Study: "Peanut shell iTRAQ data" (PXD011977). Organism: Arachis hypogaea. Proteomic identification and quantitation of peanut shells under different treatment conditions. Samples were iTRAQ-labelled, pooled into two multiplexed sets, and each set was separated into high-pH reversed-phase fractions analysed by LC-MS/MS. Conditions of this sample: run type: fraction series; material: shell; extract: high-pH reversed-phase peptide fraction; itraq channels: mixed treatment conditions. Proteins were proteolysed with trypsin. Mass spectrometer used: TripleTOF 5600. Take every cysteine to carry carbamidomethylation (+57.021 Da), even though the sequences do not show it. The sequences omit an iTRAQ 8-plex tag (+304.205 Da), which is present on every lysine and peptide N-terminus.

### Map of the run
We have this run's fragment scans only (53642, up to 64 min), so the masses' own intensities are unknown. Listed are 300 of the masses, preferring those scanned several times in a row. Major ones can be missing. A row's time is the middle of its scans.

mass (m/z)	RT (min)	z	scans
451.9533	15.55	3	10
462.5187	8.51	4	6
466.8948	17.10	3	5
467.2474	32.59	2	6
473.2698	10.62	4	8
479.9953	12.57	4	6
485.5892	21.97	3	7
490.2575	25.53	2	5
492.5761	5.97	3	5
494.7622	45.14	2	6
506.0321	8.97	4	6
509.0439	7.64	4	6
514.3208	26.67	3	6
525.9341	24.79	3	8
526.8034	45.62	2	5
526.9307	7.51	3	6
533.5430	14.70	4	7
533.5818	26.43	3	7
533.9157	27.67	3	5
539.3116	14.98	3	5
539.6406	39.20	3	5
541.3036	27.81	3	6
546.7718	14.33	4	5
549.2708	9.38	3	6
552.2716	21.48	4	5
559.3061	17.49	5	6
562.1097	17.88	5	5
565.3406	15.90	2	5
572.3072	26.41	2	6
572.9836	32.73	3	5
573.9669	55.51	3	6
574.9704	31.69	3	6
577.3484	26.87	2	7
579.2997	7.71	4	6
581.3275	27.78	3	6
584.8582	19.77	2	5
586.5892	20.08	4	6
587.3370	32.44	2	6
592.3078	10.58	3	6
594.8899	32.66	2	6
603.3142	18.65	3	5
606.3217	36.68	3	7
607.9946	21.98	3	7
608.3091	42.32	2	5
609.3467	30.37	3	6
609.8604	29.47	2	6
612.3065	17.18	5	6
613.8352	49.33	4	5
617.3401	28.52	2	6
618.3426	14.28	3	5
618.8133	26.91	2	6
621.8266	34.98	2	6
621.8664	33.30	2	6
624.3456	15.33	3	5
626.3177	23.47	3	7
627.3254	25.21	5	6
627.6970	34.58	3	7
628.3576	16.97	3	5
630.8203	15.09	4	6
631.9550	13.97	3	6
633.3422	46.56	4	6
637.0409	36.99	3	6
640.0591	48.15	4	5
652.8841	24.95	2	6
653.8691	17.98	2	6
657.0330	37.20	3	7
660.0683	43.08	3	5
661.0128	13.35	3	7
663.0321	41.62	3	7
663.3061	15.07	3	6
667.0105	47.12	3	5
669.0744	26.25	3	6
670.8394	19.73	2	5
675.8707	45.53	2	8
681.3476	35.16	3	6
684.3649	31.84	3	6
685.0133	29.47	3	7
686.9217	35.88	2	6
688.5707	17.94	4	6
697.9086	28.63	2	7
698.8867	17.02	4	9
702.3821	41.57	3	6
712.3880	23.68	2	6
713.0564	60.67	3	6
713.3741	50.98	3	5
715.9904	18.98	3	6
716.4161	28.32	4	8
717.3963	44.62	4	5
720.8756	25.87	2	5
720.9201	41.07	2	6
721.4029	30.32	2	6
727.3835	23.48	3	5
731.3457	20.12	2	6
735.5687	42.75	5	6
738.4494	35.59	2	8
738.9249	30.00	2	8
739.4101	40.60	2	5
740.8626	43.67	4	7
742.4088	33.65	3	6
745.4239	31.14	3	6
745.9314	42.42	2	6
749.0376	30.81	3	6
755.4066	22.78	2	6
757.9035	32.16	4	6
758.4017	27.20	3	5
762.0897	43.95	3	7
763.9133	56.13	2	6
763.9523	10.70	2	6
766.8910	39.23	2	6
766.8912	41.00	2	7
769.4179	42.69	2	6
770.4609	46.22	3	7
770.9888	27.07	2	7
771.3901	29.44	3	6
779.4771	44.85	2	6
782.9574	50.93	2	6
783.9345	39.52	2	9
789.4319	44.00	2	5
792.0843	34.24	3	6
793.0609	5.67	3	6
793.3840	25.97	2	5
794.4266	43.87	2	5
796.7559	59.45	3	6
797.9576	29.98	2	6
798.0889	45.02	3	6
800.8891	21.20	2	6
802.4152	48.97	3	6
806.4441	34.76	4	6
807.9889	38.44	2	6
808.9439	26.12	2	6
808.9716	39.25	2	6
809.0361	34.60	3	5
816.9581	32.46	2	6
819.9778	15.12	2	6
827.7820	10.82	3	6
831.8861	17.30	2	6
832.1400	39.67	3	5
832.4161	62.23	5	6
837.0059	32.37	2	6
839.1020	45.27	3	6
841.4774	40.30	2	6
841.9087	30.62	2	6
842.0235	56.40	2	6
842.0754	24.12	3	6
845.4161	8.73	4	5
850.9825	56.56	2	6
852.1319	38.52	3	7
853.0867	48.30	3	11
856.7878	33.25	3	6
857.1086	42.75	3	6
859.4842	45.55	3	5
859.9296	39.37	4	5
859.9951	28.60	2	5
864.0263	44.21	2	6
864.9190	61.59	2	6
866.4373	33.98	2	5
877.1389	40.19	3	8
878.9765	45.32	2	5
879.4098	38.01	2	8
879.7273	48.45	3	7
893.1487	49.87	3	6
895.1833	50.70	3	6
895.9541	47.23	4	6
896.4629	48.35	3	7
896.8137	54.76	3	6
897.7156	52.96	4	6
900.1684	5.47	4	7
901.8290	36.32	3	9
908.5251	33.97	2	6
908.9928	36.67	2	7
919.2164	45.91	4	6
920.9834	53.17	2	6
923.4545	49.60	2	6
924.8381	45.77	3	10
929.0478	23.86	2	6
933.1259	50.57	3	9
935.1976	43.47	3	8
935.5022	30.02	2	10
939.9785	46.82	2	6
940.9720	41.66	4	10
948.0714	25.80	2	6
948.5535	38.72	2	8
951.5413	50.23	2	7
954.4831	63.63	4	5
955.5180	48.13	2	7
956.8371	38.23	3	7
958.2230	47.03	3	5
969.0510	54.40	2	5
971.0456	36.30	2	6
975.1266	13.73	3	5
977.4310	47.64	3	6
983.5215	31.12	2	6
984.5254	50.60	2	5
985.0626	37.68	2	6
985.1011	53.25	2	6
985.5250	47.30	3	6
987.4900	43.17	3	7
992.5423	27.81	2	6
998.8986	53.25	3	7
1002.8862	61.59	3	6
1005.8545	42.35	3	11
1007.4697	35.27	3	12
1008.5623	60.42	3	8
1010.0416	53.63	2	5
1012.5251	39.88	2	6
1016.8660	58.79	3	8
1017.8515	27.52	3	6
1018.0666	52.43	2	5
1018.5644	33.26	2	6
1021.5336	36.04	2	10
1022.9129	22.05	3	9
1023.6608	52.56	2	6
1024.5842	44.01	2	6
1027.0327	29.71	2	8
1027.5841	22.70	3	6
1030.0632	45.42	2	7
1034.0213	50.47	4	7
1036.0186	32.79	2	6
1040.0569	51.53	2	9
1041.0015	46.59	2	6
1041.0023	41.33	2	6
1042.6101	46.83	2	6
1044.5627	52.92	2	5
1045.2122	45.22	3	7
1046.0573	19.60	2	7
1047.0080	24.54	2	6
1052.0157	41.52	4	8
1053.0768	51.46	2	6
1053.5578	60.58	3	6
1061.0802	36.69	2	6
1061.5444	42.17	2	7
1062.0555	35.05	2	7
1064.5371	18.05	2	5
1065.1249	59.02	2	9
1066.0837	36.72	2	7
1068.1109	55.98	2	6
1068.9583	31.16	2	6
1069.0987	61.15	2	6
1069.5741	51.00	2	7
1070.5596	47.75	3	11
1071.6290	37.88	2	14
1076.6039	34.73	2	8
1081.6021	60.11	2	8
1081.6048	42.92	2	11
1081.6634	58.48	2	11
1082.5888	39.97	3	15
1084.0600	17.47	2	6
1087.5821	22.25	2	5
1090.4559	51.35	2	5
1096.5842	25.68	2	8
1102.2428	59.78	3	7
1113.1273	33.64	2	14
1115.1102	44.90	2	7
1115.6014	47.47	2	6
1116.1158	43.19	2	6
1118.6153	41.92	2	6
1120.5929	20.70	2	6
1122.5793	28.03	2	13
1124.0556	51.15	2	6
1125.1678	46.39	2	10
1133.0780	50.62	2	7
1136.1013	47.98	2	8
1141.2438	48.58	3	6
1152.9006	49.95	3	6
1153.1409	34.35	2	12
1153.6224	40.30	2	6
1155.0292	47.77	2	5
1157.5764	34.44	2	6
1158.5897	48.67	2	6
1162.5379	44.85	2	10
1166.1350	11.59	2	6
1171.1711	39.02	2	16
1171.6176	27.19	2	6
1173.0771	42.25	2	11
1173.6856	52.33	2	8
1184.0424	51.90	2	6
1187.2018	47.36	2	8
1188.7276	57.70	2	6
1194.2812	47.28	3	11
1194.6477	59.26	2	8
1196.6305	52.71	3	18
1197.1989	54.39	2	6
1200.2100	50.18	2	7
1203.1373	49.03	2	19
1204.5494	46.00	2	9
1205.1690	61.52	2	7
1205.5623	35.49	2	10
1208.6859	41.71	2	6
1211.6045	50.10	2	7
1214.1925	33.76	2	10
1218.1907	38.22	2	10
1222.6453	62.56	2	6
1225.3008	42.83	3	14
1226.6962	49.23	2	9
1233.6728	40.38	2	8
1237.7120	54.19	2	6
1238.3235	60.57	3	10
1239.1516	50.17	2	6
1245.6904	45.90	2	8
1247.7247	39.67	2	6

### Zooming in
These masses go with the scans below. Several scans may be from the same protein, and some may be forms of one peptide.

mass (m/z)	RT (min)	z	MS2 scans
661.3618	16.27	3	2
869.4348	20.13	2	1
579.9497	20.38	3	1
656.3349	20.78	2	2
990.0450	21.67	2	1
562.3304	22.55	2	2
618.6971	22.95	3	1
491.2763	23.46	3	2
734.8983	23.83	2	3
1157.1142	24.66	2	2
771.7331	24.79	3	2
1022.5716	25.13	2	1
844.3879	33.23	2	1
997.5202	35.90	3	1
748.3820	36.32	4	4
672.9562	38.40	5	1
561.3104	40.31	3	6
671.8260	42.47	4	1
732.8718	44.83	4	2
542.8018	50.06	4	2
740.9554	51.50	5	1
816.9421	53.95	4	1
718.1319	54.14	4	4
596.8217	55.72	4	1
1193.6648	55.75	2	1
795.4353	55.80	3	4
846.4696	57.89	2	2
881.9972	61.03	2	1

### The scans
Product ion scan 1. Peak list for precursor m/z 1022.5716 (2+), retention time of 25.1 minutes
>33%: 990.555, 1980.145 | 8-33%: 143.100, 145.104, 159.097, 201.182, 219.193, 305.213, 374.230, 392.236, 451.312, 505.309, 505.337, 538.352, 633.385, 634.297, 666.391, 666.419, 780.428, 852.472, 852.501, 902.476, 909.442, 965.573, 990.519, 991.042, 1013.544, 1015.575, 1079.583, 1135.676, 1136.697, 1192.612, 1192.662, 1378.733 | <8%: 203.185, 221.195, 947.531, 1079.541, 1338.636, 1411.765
Assignments:
451.312  y1 +K
538.352  y2 +S
666.419  y4 +GA
852.501  y5 +W
965.573  y6 +L
1135.676  y8 +GL
1411.765  y10 +M(ox)E
505.337  b2 +SI
633.385  b3 +Q
780.428  b4 +M(ox)
1079.583  b7 +EGL
1192.662  b8 +L
1378.733  b9 +W
1015.575  b7-CH4SO
305.213  cleaved tag
Top candidate: SIQM(ox)EGLLWGASK
P(correct): 99%
Runners-up: none close
Protein: Translation elongation factor EF1B beta/delta subunit guanine nucleotide exchange domain-containing protein (Ahy_B03g068326, A0A445A9D0)

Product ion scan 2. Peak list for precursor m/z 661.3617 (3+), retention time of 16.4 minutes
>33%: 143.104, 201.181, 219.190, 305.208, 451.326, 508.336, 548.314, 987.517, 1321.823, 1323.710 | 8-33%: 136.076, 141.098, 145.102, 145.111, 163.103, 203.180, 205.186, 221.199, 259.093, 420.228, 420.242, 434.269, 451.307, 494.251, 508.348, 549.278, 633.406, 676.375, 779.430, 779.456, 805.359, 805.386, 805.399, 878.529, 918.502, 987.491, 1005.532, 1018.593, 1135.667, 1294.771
Assignments:
451.326  y1 +K
508.336  y2 +G
779.456  y5 +GDV
878.529  y6 +V
805.399  b4
1005.532  b6 +IS
987.517  b6-H2O
Top candidate: NEQEISVVGDVGK
P(correct): 99%
Runners-up: none close
Protein: Gfo/Idh/MocA-like oxidoreductase N-terminal domain-containing protein (Ahy_B01g053665, A0A445ASA4)

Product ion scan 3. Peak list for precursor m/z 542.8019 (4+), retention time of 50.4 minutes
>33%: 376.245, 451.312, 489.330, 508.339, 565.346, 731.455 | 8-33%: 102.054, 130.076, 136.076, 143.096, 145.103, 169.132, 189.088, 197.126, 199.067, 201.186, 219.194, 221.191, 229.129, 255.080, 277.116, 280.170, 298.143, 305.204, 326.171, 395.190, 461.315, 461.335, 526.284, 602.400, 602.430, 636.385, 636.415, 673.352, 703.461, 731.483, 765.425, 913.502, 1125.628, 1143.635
Assignments:
451.312  y1 +K
508.339  y2 +G
565.346  y3 +G
636.385  y4 +A
765.425  y5 +E
376.245  b1 +A
489.330  b2 +L
602.430  b3 +I
731.455  b4 +E
1143.635  b8
1125.628  b8-H2O
461.335  a2
703.461  a4
169.132  internal PV-CO
197.126  internal PV
277.116  internal FE
326.171  internal EPV
526.284  internal PVESL
673.352  internal PVESLF
102.054  imm E
Top candidate: ALIEPVESLFEAGGK
P(correct): 99%
Runners-up: none close
Protein: Protein ROOT HAIR DEFECTIVE 3 homolog (Ahy_B04g069788, A0A444ZDK8)

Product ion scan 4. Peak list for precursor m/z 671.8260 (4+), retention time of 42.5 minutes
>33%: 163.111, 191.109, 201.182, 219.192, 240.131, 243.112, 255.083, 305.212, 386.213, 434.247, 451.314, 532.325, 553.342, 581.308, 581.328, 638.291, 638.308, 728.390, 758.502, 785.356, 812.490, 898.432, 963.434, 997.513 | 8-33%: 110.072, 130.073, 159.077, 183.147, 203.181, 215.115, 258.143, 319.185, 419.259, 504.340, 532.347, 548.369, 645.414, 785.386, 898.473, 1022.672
Assignments:
386.213  y3 +NPR
638.308  y5 +HD
785.356  y6 +F
997.513  y8 +VI
434.247  b1 +E
581.328  b2 +F
728.390  b3 +F
240.131  internal GSI-H2O
258.143  internal GSI
110.072  imm H
305.212  cleaved tag
Top candidate: EFFDDGSGSIVSAAVIFHDNPR
P(correct): 90%
Runners-up: none close
Protein: RRM domain-containing protein (Ahy_A08g038465, A0A445BTI0)

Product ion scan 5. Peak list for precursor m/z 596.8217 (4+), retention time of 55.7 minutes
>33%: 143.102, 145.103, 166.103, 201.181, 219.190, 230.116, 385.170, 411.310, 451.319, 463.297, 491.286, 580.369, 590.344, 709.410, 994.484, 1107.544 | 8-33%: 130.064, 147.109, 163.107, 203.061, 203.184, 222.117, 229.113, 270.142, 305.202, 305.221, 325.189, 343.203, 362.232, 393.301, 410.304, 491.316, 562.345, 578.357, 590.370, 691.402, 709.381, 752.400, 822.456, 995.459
Assignments:
451.319  y1 +K
580.369  y2 +E
709.410  y3 +E
491.286  b1 +W
590.370  b2 +V
994.484  b6
1107.544  b7 +I
562.345  y2-H2O
691.402  y3-H2O
463.297  a1
Top candidate: WVSDSDIITQILEEK
P(correct): 99%
Runners-up: none close
Protein: GST N-terminal domain-containing protein (Ahy_A03g011327, A0A445DQE6)

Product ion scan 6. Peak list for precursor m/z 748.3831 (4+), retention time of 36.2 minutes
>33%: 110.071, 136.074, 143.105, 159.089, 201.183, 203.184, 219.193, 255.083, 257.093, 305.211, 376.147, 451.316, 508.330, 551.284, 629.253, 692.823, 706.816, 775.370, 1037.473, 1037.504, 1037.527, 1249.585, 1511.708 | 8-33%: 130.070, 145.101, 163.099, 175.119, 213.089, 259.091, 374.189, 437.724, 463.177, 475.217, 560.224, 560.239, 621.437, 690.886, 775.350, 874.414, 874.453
Assignments:
451.316  y1 +K
508.330  y2 +G
690.886  y10^2+
551.284  b2 +MD
775.370  b4 +SH
874.453  b5 +V
437.724  b5^2+
1037.504  b6 +Y
1249.585  b8 +PD
706.816  b9^2+ +Y
1511.708  b10 +V
213.089  internal PD
376.147  internal YPD
475.217  internal VYPD
560.239  internal PPSYD
110.071  imm H
136.074  imm Y
305.211  cleaved tag
Top candidate: MDSHVYPDYVVPPSYDSLLGK
P(correct): 99%
Runners-up: none close
Protein: biotin carboxylase (Ahy_A03g013369, A0A445DVB4)

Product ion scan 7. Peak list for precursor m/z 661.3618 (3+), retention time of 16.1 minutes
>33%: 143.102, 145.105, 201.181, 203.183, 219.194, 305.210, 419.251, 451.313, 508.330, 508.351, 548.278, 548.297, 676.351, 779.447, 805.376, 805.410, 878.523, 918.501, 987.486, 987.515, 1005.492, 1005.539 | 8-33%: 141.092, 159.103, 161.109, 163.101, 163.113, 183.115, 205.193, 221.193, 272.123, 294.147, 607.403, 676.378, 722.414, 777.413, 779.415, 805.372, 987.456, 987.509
Same precursor as scan 2 and at about the same time. Recurring here: that scan's b4, y2, y5 and y6.
Assignments:
451.313  y1 +K
508.330  y2 +G
607.403  y3 +V
779.447  y5 +GD
878.523  y6 +V
419.251  b1 +N
548.297  b2 +E
676.351  b3 +Q
805.410  b4 +E
918.501  b5 +I
1005.492  b6 +S
987.509  b6-H2O
272.123  internal VGD
305.210  cleaved tag
Top candidate: NEQEISVVGDVGK
P(correct): 99%
Runners-up: none close
Protein: Gfo/Idh/MocA-like oxidoreductase N-terminal domain-containing protein (Ahy_B01g053665, A0A445ASA4)

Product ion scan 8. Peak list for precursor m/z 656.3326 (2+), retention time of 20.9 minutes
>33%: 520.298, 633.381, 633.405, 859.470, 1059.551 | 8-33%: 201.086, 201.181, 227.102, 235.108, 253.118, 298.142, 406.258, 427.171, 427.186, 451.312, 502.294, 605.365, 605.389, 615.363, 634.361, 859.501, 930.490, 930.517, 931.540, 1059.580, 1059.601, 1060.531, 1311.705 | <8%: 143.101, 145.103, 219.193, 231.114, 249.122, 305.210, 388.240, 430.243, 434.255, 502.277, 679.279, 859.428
Assignments:
253.118  y2 +FS
679.279  y6
406.258  b1 +T
520.298  b2 +N
633.381  b3 +L
859.470  b5 +PE
930.517  b6 +A
1059.551  b7 +E
235.108  y2-H2O
502.294  b2-H2O
615.363  b3-H2O
605.389  a3
201.086  internal EA
227.102  internal PE
305.210  cleaved tag
Top candidate: TNLPEAEFS
P(correct): 99%
Runners-up: none close
Protein: Protein ROOT HAIR DEFECTIVE 3 homolog (Ahy_B04g069788, A0A444ZDK8)

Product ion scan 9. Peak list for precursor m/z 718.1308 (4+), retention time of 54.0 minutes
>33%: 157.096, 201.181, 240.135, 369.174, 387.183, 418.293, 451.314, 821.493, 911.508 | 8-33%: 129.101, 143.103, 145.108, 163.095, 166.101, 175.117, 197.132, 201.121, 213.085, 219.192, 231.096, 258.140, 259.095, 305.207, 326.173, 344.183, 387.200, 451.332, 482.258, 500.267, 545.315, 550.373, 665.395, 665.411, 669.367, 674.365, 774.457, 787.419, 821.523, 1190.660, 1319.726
Assignments:
175.117  y1 +R
787.419  y6
418.293  b1 +I
774.457  b4 +QVE
911.508  b5 +H
669.367  b9^2+
545.315  b7-H2O^2+
1190.660  b8-H2O
1319.726  b9-H2O
305.207  cleaved tag
Top candidate: IQVEHPVTEMISSVDLIEEQIR
P(correct): 90%
Runners-up: none close
Protein: biotin carboxylase (Ahy_A03g013369, A0A445DVB4)

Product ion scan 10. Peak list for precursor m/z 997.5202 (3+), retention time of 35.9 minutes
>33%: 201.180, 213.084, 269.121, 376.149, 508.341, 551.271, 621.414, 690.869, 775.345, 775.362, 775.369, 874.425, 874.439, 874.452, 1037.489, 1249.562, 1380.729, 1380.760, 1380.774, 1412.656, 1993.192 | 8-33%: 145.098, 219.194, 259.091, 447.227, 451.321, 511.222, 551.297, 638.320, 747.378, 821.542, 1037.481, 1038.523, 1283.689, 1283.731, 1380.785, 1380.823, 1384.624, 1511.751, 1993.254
The same neutral mass as scan 6, at another charge and at about the same time. The peaks in common include scan 6's b2, b4, b5, b6, b8, y1 and y2.
Assignments:
451.321  y1 +K
508.341  y2 +G
621.414  y3 +L
821.542  y5 +SL
1283.731  y9
1380.774  y10 +P
551.271  b2 +MD
638.320  b3 +S
775.369  b4 +H
874.439  b5 +V
1037.489  b6 +Y
1249.562  b8 +PD
1412.656  b9 +Y
747.378  a4
376.149  internal YPD
Top candidate: MDSHVYPDYVVPPSYDSLLGK
P(correct): 99%
Runners-up: none close
Protein: biotin carboxylase (Ahy_A03g013369, A0A445DVB4)

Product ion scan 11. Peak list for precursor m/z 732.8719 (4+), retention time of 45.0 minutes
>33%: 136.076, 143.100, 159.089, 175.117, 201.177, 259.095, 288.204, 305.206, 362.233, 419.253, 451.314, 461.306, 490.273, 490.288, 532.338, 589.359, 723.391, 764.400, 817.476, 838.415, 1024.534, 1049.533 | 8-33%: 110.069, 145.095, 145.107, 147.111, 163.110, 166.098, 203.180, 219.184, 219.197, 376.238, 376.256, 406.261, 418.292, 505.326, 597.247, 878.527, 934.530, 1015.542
Assignments:
451.314  y1 +K
362.233  b1 +G
461.306  b2 +V
723.391  b4 +FD
838.415  b5 +D
1024.534  b7 +VS
110.069  imm H
Top candidate: GVFDDVSLVLVGDHGMVGTCDK
P(correct): 90%
Runners-up: none close
Protein: Uncharacterized protein (Ahy_A05g023369, A0A445D3G2)

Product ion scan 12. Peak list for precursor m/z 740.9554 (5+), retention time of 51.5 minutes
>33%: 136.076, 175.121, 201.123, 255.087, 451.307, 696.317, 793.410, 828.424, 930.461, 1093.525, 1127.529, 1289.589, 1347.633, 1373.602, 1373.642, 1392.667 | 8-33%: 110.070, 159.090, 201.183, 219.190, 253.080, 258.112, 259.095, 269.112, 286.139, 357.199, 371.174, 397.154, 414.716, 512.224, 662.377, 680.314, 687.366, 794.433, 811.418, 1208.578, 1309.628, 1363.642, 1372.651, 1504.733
Assignments:
175.121  y1 +R
793.410  y6
930.461  y7 +H
1093.525  y8 +Y
1208.578  y9 +D
1309.628  y10 +T
357.199  b3^2+ +RHD
828.424  b4 +D
414.716  b4^2+
1127.529  b7 +SPD
696.317  b9^2+ +YT
1504.733  b10 +I
1373.642  b9-H2O
201.123  internal VT
286.139  internal GDL
110.070  imm H
136.076  imm Y
Top candidate: RHDDSPDYTIFVGDLAADVTDYHLQETFR
P(correct): 90%
Runners-up: none close
Protein: RRM domain-containing protein (Ahy_A01g000809, A0A445ELG4)

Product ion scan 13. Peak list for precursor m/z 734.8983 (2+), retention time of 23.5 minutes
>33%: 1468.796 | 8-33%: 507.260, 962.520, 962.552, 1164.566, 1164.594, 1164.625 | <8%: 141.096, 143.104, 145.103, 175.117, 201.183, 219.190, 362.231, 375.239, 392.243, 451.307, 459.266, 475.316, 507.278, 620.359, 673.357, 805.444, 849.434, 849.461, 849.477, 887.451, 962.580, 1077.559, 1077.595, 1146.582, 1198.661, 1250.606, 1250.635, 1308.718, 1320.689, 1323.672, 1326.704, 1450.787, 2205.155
Assignments:
175.117  y1 +R
375.239  y3 +SI
849.461  y8
962.552  y9 +I
1077.559  y10 +D
392.243  b1 +S
507.278  b2 +D
620.359  b3 +I
805.444  b5 +GQ
1164.594  b9-NH3
Top candidate: SDIGQFAASIR
P(correct): 99%
Runners-up: none close
Protein: Large ribosomal subunit protein uL6c (Ahy_B02g060422, A0A445AIG8)

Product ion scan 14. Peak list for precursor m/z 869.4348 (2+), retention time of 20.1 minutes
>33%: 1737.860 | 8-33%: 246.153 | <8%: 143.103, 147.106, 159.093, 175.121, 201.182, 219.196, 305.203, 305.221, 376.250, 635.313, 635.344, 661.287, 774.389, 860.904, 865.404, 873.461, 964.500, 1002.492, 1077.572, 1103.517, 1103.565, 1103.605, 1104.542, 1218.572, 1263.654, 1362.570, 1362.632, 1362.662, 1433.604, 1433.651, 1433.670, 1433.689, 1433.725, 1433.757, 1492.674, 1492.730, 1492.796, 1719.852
Assignments:
175.121  y1 +R
246.153  y2 +A
774.389  y6
873.461  y7 +V
1002.492  y8 +E
1103.565  y9 +T
1218.572  y10 +D
1362.632  y12 +GS
376.250  b1 +A
865.404  b6
964.500  b7 +V
1077.572  b8 +L
1263.654  b9 +W
1492.730  b11 +ND
159.093  imm W
Top candidate: AGSDTEVLWNDAR
P(correct): 99%
Runners-up: none close
Protein: Eukaryotic translation initiation factor 3 subunit B (Ahy_B10g104643, A0A444X619)

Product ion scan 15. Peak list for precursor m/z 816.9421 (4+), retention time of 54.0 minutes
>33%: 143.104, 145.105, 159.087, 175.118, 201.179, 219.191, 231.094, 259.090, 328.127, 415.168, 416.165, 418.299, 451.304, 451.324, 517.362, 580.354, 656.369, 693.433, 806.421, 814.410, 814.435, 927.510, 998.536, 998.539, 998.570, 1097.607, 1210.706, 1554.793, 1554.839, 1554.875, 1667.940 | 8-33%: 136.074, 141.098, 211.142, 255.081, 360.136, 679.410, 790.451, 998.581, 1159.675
Assignments:
451.324  y1 +K
580.354  y2 +E
693.433  y3 +L
814.435  b5
927.510  b6 +L
998.570  b7 +A
1097.607  b8 +V
1210.706  b9 +L
1554.839  b13
1667.940  b14 +L
790.451  y4-NH3
360.136  internal TEE
Top candidate: SGLHDLAVLTGGELITEELGM(ox)NLEK via the M+1 peak
P(correct): 75%
Runners-up: SGLHDLAVLTGGELITEELGM(ox)N(deam)LEK - 15%
The 1 Da shift has two readings: isotope or deamidation.
Protein: Chaperonin CPN60-2 (Ahy_B09g098392, A0A444XRR7)

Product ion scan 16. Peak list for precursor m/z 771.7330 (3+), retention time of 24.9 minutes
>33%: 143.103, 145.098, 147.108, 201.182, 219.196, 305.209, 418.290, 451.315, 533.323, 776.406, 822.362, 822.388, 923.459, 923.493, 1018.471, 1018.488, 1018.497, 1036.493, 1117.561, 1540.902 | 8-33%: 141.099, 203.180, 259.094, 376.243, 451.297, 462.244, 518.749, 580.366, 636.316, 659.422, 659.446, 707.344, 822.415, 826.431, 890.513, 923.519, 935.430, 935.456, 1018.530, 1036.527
Assignments:
451.315  y1 +K
580.366  y2 +E
826.431  y4 +MD
923.493  y5 +P
462.244  y5^2+
636.316  b3 +ESD
707.344  b4 +A
822.388  b5 +D
935.456  b6 +I
1036.493  b7 +T
1018.497  b7-H2O
1117.561  b8-H2O
Top candidate: ESDADITVAALPMDEK
P(correct): 99%
Runners-up: none close
Protein: Glucose-1-phosphate adenylyltransferase (Ahy_B07g088868, A0A444YFQ5)

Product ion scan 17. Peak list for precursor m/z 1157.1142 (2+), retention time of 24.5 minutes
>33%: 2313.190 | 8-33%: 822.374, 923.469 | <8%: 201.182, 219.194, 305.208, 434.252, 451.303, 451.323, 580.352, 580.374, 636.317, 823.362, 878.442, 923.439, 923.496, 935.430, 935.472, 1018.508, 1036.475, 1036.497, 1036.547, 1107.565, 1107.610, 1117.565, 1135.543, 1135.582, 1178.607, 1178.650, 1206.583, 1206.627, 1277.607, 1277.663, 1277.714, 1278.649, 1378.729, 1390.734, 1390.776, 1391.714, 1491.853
Same neutral mass as scan 16, in a different charge state and at about the same time. Recurring here: scan 16's b3, b5, b6, b7, y1 and y2.
Assignments:
451.323  y1 +K
580.352  y2 +E
923.469  y5 +PMD
1036.547  y6 +L
1107.610  y7 +A
1178.650  y8 +A
1277.714  y9 +V
1378.729  y10 +T
1491.853  y11 +I
434.252  b1 +E
636.317  b3 +SD
822.374  b5 +AD
935.472  b6 +I
1036.497  b7 +T
1135.582  b8 +V
1206.627  b9 +A
1277.663  b10 +A
1390.734  b11 +L
1018.508  b7-H2O
1117.565  b8-H2O
Top candidate: ESDADITVAALPMDEK
P(correct): 99%
Runners-up: none close
Protein: Glucose-1-phosphate adenylyltransferase (Ahy_B07g088868, A0A444YFQ5)

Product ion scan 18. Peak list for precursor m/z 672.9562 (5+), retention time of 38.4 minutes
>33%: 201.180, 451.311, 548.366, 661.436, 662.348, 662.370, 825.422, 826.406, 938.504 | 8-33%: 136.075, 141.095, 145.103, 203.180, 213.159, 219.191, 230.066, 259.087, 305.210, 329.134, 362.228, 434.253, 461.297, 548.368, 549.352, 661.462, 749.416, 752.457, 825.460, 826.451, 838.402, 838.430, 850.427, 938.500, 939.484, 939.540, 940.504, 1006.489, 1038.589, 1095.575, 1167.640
Against scan 11, this peptide measures about 432.29 Da heavier. The peaks in common include that scan's b1, b2, b5 and y1.
Assignments:
451.311  y1 +K
362.228  b1 +G
461.297  b2 +V
838.430  b5 +FDD
Top candidate: GVFDDVSLVLVGDHGMVGTCDKK
P(correct): 60%
Runners-up: none close
Protein: Uncharacterized protein (Ahy_A05g023369, A0A445D3G2), if the peptide is right

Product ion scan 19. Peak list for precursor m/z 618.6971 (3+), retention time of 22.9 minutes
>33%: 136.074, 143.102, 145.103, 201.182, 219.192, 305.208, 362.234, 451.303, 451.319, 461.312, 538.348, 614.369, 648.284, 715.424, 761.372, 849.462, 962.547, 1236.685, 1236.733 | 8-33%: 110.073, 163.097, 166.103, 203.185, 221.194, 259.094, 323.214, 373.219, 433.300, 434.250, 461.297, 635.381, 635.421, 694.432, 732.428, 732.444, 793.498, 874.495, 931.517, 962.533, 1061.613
Assignments:
451.319  y1 +K
538.348  y2 +S
694.432  y4 +GV
793.498  y5 +V
849.462  b5
962.547  b6 +L
1061.613  b7 +V
Top candidate: TLTDNLVVGVSK
P(correct): 99%
Runners-up: none close
Protein: Large ribosomal subunit protein uL6c (Ahy_B02g060422, A0A445AIG8)

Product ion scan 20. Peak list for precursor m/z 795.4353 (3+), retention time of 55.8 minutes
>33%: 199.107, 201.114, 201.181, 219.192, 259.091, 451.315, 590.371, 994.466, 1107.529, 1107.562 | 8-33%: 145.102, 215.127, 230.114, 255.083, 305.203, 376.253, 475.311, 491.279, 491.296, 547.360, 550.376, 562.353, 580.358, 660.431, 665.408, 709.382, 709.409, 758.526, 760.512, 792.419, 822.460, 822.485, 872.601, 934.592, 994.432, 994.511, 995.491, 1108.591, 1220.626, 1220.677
Same neutral mass as scan 5, at another charge and at about the same time. The peaks in common include that scan's b1, b2, b6, b7, y1, y2 and y3.
Assignments:
451.315  y1 +K
580.358  y2 +E
709.409  y3 +E
822.485  y4 +L
491.296  b1 +W
590.371  b2 +V
792.419  b4 +SD
994.466  b6 +SD
1107.562  b7 +I
1220.626  b8 +I
562.353  y2-H2O
Top candidate: WVSDSDIITQILEEK
P(correct): 99%
Runners-up: none close
Protein: GST N-terminal domain-containing protein (Ahy_A03g011327, A0A445DQE6)

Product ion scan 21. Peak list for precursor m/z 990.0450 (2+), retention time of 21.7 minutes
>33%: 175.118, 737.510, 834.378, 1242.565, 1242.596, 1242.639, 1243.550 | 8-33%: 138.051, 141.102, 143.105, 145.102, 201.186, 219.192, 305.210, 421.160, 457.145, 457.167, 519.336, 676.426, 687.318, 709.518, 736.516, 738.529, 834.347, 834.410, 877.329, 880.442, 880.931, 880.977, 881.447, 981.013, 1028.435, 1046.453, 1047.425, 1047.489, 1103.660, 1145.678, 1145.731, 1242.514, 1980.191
Assignments:
175.118  y1 +R
687.318  y5
834.378  y6 +F
1046.453  y8 +PD
1242.565  y10 +PV
737.510  b1 +K
1145.731  b5
1028.435  y8-H2O
709.518  a1
305.210  cleaved tag
Top candidate: KPVPDFSFYDR
P(correct): 99%
Runners-up: none close
Protein: Glucose-1-phosphate adenylyltransferase (Ahy_B07g088868, A0A444YFQ5)

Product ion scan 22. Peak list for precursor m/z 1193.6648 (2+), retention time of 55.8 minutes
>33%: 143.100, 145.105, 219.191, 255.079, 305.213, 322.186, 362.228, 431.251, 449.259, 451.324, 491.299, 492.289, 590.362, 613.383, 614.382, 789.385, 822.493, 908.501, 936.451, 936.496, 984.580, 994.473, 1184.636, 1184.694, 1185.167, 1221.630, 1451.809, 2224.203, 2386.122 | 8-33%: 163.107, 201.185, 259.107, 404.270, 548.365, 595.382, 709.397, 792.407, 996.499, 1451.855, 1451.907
Assignments:
451.324  y1 +K
709.397  y3 +EE
822.493  y4 +L
491.299  b1 +W
590.362  b2 +V
792.407  b4 +SD
994.473  b6 +SD
305.213  cleaved tag
Top candidate: WVSDSDIITQILEEK via the M+2 peak
P(correct): 95%
Runners-up: none close
Protein: GST N-terminal domain-containing protein (Ahy_A03g011327, A0A445DQE6)

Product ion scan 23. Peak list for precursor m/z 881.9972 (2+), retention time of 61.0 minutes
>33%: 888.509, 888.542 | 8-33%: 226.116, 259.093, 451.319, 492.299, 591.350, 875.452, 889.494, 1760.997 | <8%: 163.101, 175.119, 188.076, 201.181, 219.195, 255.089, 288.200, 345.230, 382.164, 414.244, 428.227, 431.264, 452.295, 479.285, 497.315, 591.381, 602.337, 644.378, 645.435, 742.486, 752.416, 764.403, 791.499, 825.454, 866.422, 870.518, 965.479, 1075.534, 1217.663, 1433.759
Assignments: none
Top candidate: none found

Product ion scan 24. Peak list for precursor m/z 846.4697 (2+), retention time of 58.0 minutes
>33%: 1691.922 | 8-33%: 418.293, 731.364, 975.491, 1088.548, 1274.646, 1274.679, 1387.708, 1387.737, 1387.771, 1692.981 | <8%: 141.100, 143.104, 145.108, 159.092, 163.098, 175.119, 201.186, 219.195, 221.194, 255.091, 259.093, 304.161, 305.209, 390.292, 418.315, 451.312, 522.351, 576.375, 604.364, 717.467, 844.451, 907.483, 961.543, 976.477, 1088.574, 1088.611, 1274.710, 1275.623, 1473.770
Assignments:
175.119  y1 +R
304.161  y2 +E
731.364  y6
844.451  y7 +L
975.491  y8 +M
1088.574  y9 +L
1274.646  y10 +W
418.293  b1 +L
604.364  b2 +W
717.467  b3 +L
576.375  a2
159.092  imm W
305.209  cleaved tag
Top candidate: LWLMLGQLEER
P(correct): 99%
Runners-up: none close
Protein: Ubiquitin-like domain-containing protein (Ahy_A03g011105, A0A445DPL4)

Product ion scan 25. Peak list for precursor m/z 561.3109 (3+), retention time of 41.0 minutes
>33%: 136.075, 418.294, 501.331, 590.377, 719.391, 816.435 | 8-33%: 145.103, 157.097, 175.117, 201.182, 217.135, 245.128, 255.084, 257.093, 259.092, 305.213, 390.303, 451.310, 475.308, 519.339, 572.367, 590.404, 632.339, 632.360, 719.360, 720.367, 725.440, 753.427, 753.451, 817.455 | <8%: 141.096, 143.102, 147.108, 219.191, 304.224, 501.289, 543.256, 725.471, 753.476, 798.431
Assignments:
175.117  y1 +R
632.360  y6
719.391  y7 +S
816.435  y8 +P
418.294  b1 +I
519.339  b2 +T
590.377  b3 +A
753.451  b4 +Y
501.289  y4-NH3
798.431  y8-H2O
501.331  b2-H2O
572.367  b3-H2O
390.303  a1
217.135  internal PF-CO
245.128  internal PF
543.256  internal PSGGPF
136.075  imm Y
305.213  cleaved tag
Top candidate: ITAYLPSGGPFVR
P(correct): 99%
Runners-up: none close
Protein: biotin carboxylase (Ahy_A03g013369, A0A445DVB4)

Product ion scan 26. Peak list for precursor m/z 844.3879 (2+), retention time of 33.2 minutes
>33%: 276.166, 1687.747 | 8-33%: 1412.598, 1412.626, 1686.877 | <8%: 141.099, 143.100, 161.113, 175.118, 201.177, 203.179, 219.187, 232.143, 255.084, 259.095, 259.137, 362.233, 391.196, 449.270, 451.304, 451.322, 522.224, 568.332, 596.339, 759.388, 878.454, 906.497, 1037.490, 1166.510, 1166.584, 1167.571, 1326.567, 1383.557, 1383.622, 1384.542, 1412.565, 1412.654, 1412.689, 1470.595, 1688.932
Assignments:
175.118  y1 +R
276.166  y2 +T
391.196  y3 +N(deam)
522.224  y4 +M
1326.567  y10
362.233  b1 +G
449.270  b2 +S
596.339  b3 +F
759.388  b4 +Y
1037.490  b6 +FM
1412.626  b9 +EMN(deam)
259.137  y2-NH3
568.332  a3
Top candidate: GSFYFMEMN(deam)TR
P(correct): 99%
Runners-up: none close
Protein: biotin carboxylase (Ahy_A03g013369, A0A445DVB4)

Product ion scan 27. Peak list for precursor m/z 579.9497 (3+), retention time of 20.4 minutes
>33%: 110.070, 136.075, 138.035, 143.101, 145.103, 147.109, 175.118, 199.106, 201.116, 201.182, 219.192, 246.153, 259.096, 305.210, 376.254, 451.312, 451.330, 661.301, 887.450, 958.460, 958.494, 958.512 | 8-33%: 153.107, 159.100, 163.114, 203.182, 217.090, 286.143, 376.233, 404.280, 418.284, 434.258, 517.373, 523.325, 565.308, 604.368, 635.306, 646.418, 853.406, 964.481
The same neutral mass as scan 14, in a different charge state and at about the same time. Shared peaks include scan 14's b7, y1 and y2.
Assignments:
175.118  y1 +R
246.153  y2 +A
661.301  y5 +WND
964.481  b7
305.210  cleaved tag
Top candidate: AGSDTEVLWNDAR
P(correct): 90%
Runners-up: none close
Protein: Eukaryotic translation initiation factor 3 subunit B (Ahy_B10g104643, A0A444X619)

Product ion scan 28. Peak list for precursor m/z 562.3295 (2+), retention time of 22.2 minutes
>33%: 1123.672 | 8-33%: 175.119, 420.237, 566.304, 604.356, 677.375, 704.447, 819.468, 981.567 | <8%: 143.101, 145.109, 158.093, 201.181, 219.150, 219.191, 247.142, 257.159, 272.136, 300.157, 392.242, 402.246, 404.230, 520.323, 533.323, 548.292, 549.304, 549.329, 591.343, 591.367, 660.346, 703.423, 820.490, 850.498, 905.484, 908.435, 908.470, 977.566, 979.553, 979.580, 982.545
Assignments:
175.119  y1 +R
520.323  y4 +VFV
591.367  y5 +A
704.447  y6 +I
420.237  b1 +D
533.323  b2 +I
604.356  b3 +A
703.423  b4 +V
850.498  b5 +F
158.093  y1-NH3
257.159  y2-NH3
404.230  y3-NH3
392.242  a1
1123.672  p
Top candidate: DIAVFVR
P(correct): 99%
Runners-up: none close
Protein: Subtilisin-like protease SBT1.4 (Ahy_B09g095895, A0A444XH30)

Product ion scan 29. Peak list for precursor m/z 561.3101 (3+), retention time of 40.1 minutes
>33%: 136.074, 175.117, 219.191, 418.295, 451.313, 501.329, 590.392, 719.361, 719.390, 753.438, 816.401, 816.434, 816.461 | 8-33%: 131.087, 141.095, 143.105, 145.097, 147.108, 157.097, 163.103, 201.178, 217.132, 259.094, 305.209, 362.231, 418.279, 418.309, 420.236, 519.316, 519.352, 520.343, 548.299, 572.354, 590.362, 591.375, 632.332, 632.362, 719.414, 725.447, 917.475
Same precursor as scan 25. The peaks in common include that scan's b1, b4, y1, y6, y7 and y8.
Assignments:
175.117  y1 +R
632.362  y6
719.390  y7 +S
816.434  y8 +P
418.295  b1 +I
519.352  b2 +T
590.392  b3 +A
753.438  b4 +Y
501.329  b2-H2O
725.447  a4
136.074  imm Y
Top candidate: ITAYLPSGGPFVR
P(correct): 99%
Runners-up: none close
Protein: biotin carboxylase (Ahy_A03g013369, A0A445DVB4)

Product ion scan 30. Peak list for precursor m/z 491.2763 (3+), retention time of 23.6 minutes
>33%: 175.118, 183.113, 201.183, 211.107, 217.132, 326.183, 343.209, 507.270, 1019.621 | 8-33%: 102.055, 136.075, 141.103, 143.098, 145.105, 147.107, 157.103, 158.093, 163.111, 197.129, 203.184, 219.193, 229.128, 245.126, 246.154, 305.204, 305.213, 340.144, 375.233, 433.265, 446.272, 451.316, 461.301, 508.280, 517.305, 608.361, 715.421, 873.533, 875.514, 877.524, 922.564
Assignments:
175.118  y1 +R
375.233  y3 +SI
446.272  y4 +A
517.305  y5 +A
507.270  b2 +SD
158.093  y1-NH3
305.213  cleaved tag
Top candidate: SDIGQFAASIR via the M+3 peak
P(correct): 98%
Runners-up: none close
Protein: Large ribosomal subunit protein uL6c (Ahy_B02g060422, A0A445AIG8)

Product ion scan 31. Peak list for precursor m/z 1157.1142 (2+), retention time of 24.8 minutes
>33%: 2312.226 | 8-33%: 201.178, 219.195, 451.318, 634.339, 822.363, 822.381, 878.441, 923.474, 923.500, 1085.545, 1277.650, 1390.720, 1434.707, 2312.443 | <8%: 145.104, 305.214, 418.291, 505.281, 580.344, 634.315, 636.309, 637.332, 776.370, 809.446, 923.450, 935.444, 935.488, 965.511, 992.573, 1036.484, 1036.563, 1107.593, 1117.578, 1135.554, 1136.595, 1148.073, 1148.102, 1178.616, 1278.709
Same precursor as scan 17 and at about the same time. The peaks in common include that scan's b5, b7, b10, b11, y1, y5, y6 and y7.
Assignments:
451.318  y1 +K
923.474  y5
1036.563  y6 +L
1107.593  y7 +A
1178.616  y8 +A
636.309  b3 +ESD
822.381  b5 +AD
935.444  b6 +I
1036.484  b7 +T
1135.554  b8 +V
1277.650  b10 +AA
1390.720  b11 +L
1117.578  b8-H2O
1148.102  p-H2O^2+
Top candidate: ESDADITVAALPMDEK
P(correct): 99%
Runners-up: none close
Protein: Glucose-1-phosphate adenylyltransferase (Ahy_B07g088868, A0A444YFQ5)

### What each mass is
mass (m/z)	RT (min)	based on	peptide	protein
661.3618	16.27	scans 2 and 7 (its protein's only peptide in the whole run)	NEQEISVVGDVGK	Gfo/Idh/MocA-like oxidoreductase N-terminal domain-containing protein (A0A445ASA4) (rests on one peptide)
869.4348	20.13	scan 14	AGSDTEVLWNDAR	Eukaryotic translation initiation factor 3 subunit B (A0A444X619)
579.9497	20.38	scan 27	AGSDTEVLWNDAR	Eukaryotic translation initiation factor 3 subunit B (A0A444X619)
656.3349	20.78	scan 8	TNLPEAEFS	Protein ROOT HAIR DEFECTIVE 3 homolog (A0A444ZDK8)
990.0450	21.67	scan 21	KPVPDFSFYDR	Glucose-1-phosphate adenylyltransferase (A0A444YFQ5)
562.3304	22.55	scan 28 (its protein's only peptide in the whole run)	DIAVFVR	Subtilisin-like protease SBT1.4 (A0A444XH30) (rests on one peptide)
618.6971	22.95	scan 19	TLTDNLVVGVSK	Large ribosomal subunit protein uL6c (A0A445AIG8)
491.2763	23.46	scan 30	SDIGQFAASIR via the M+3 peak	Large ribosomal subunit protein uL6c (A0A445AIG8)
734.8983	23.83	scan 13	SDIGQFAASIR	Large ribosomal subunit protein uL6c (A0A445AIG8)
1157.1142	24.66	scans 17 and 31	ESDADITVAALPMDEK	Glucose-1-phosphate adenylyltransferase (A0A444YFQ5)
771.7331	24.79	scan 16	ESDADITVAALPMDEK	Glucose-1-phosphate adenylyltransferase (A0A444YFQ5)
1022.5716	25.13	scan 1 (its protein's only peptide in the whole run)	SIQM(ox)EGLLWGASK	Translation elongation factor EF1B beta/delta subunit guanine nucleotide exchange domain-containing protein (A0A445A9D0) (rests on one peptide)
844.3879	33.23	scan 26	GSFYFMEMN(deam)TR	biotin carboxylase (A0A445DVB4)
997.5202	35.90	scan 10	MDSHVYPDYVVPPSYDSLLGK	biotin carboxylase (A0A445DVB4)
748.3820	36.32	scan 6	MDSHVYPDYVVPPSYDSLLGK	biotin carboxylase (A0A445DVB4)
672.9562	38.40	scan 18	GVFDDVSLVLVGDHGMVGTCDKK (uncertain)	Uncharacterized protein (A0A445D3G2), if the peptide is right
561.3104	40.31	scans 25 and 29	ITAYLPSGGPFVR	biotin carboxylase (A0A445DVB4)
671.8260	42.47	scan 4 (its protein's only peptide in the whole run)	EFFDDGSGSIVSAAVIFHDNPR	RRM domain-containing protein (A0A445BTI0) (rests on one peptide)
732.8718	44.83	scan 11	GVFDDVSLVLVGDHGMVGTCDK	Uncharacterized protein (A0A445D3G2)
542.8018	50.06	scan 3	ALIEPVESLFEAGGK	Protein ROOT HAIR DEFECTIVE 3 homolog (A0A444ZDK8)
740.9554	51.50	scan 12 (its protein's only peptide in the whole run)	RHDDSPDYTIFVGDLAADVTDYHLQETFR	RRM domain-containing protein (A0A445ELG4) (rests on one peptide)
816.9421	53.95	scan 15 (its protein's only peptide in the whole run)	SGLHDLAVLTGGELITEELGM(ox)NLEK via the M+1 peak (uncertain)	Chaperonin CPN60-2 (A0A444XRR7) (rests on one peptide)
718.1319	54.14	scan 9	IQVEHPVTEMISSVDLIEEQIR	biotin carboxylase (A0A445DVB4)
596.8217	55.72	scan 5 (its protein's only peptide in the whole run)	WVSDSDIITQILEEK	GST N-terminal domain-containing protein (A0A445DQE6) (rests on one peptide)
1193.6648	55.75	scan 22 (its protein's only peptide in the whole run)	WVSDSDIITQILEEK via the M+2 peak	GST N-terminal domain-containing protein (A0A445DQE6) (rests on one peptide)
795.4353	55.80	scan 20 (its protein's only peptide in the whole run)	WVSDSDIITQILEEK	GST N-terminal domain-containing protein (A0A445DQE6) (rests on one peptide)
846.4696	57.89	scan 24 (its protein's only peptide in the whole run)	LWLMLGQLEER	Ubiquitin-like domain-containing protein (A0A445DPL4) (rests on one peptide)
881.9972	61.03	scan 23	unknown	-

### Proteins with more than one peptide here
- Scans 3 and 8: 2 peptides of Protein ROOT HAIR DEFECTIVE 3 homolog (Ahy_B04g069788, A0A444ZDK8). These scans cover residues 529-543 and 886-894 of its 894 residues.
- Scans 6, 9, 10, 25, 26 and 29: 4 peptides of biotin carboxylase (Ahy_A03g013369, A0A445DVB4). These scans cover residues 449-481 and 522-555 of its 637 residues.
- Scans 13, 19 and 30: 2 peptides of Large ribosomal subunit protein uL6c (Ahy_B02g060422, A0A445AIG8). These scans cover residues 118-129 and 187-197 of its 228 residues.
- Scans 16, 17, 21 and 31: 2 peptides of Glucose-1-phosphate adenylyltransferase (Ahy_B07g088868, A0A444YFQ5). These scans cover residues 231-246 and 367-377 of its 521 residues.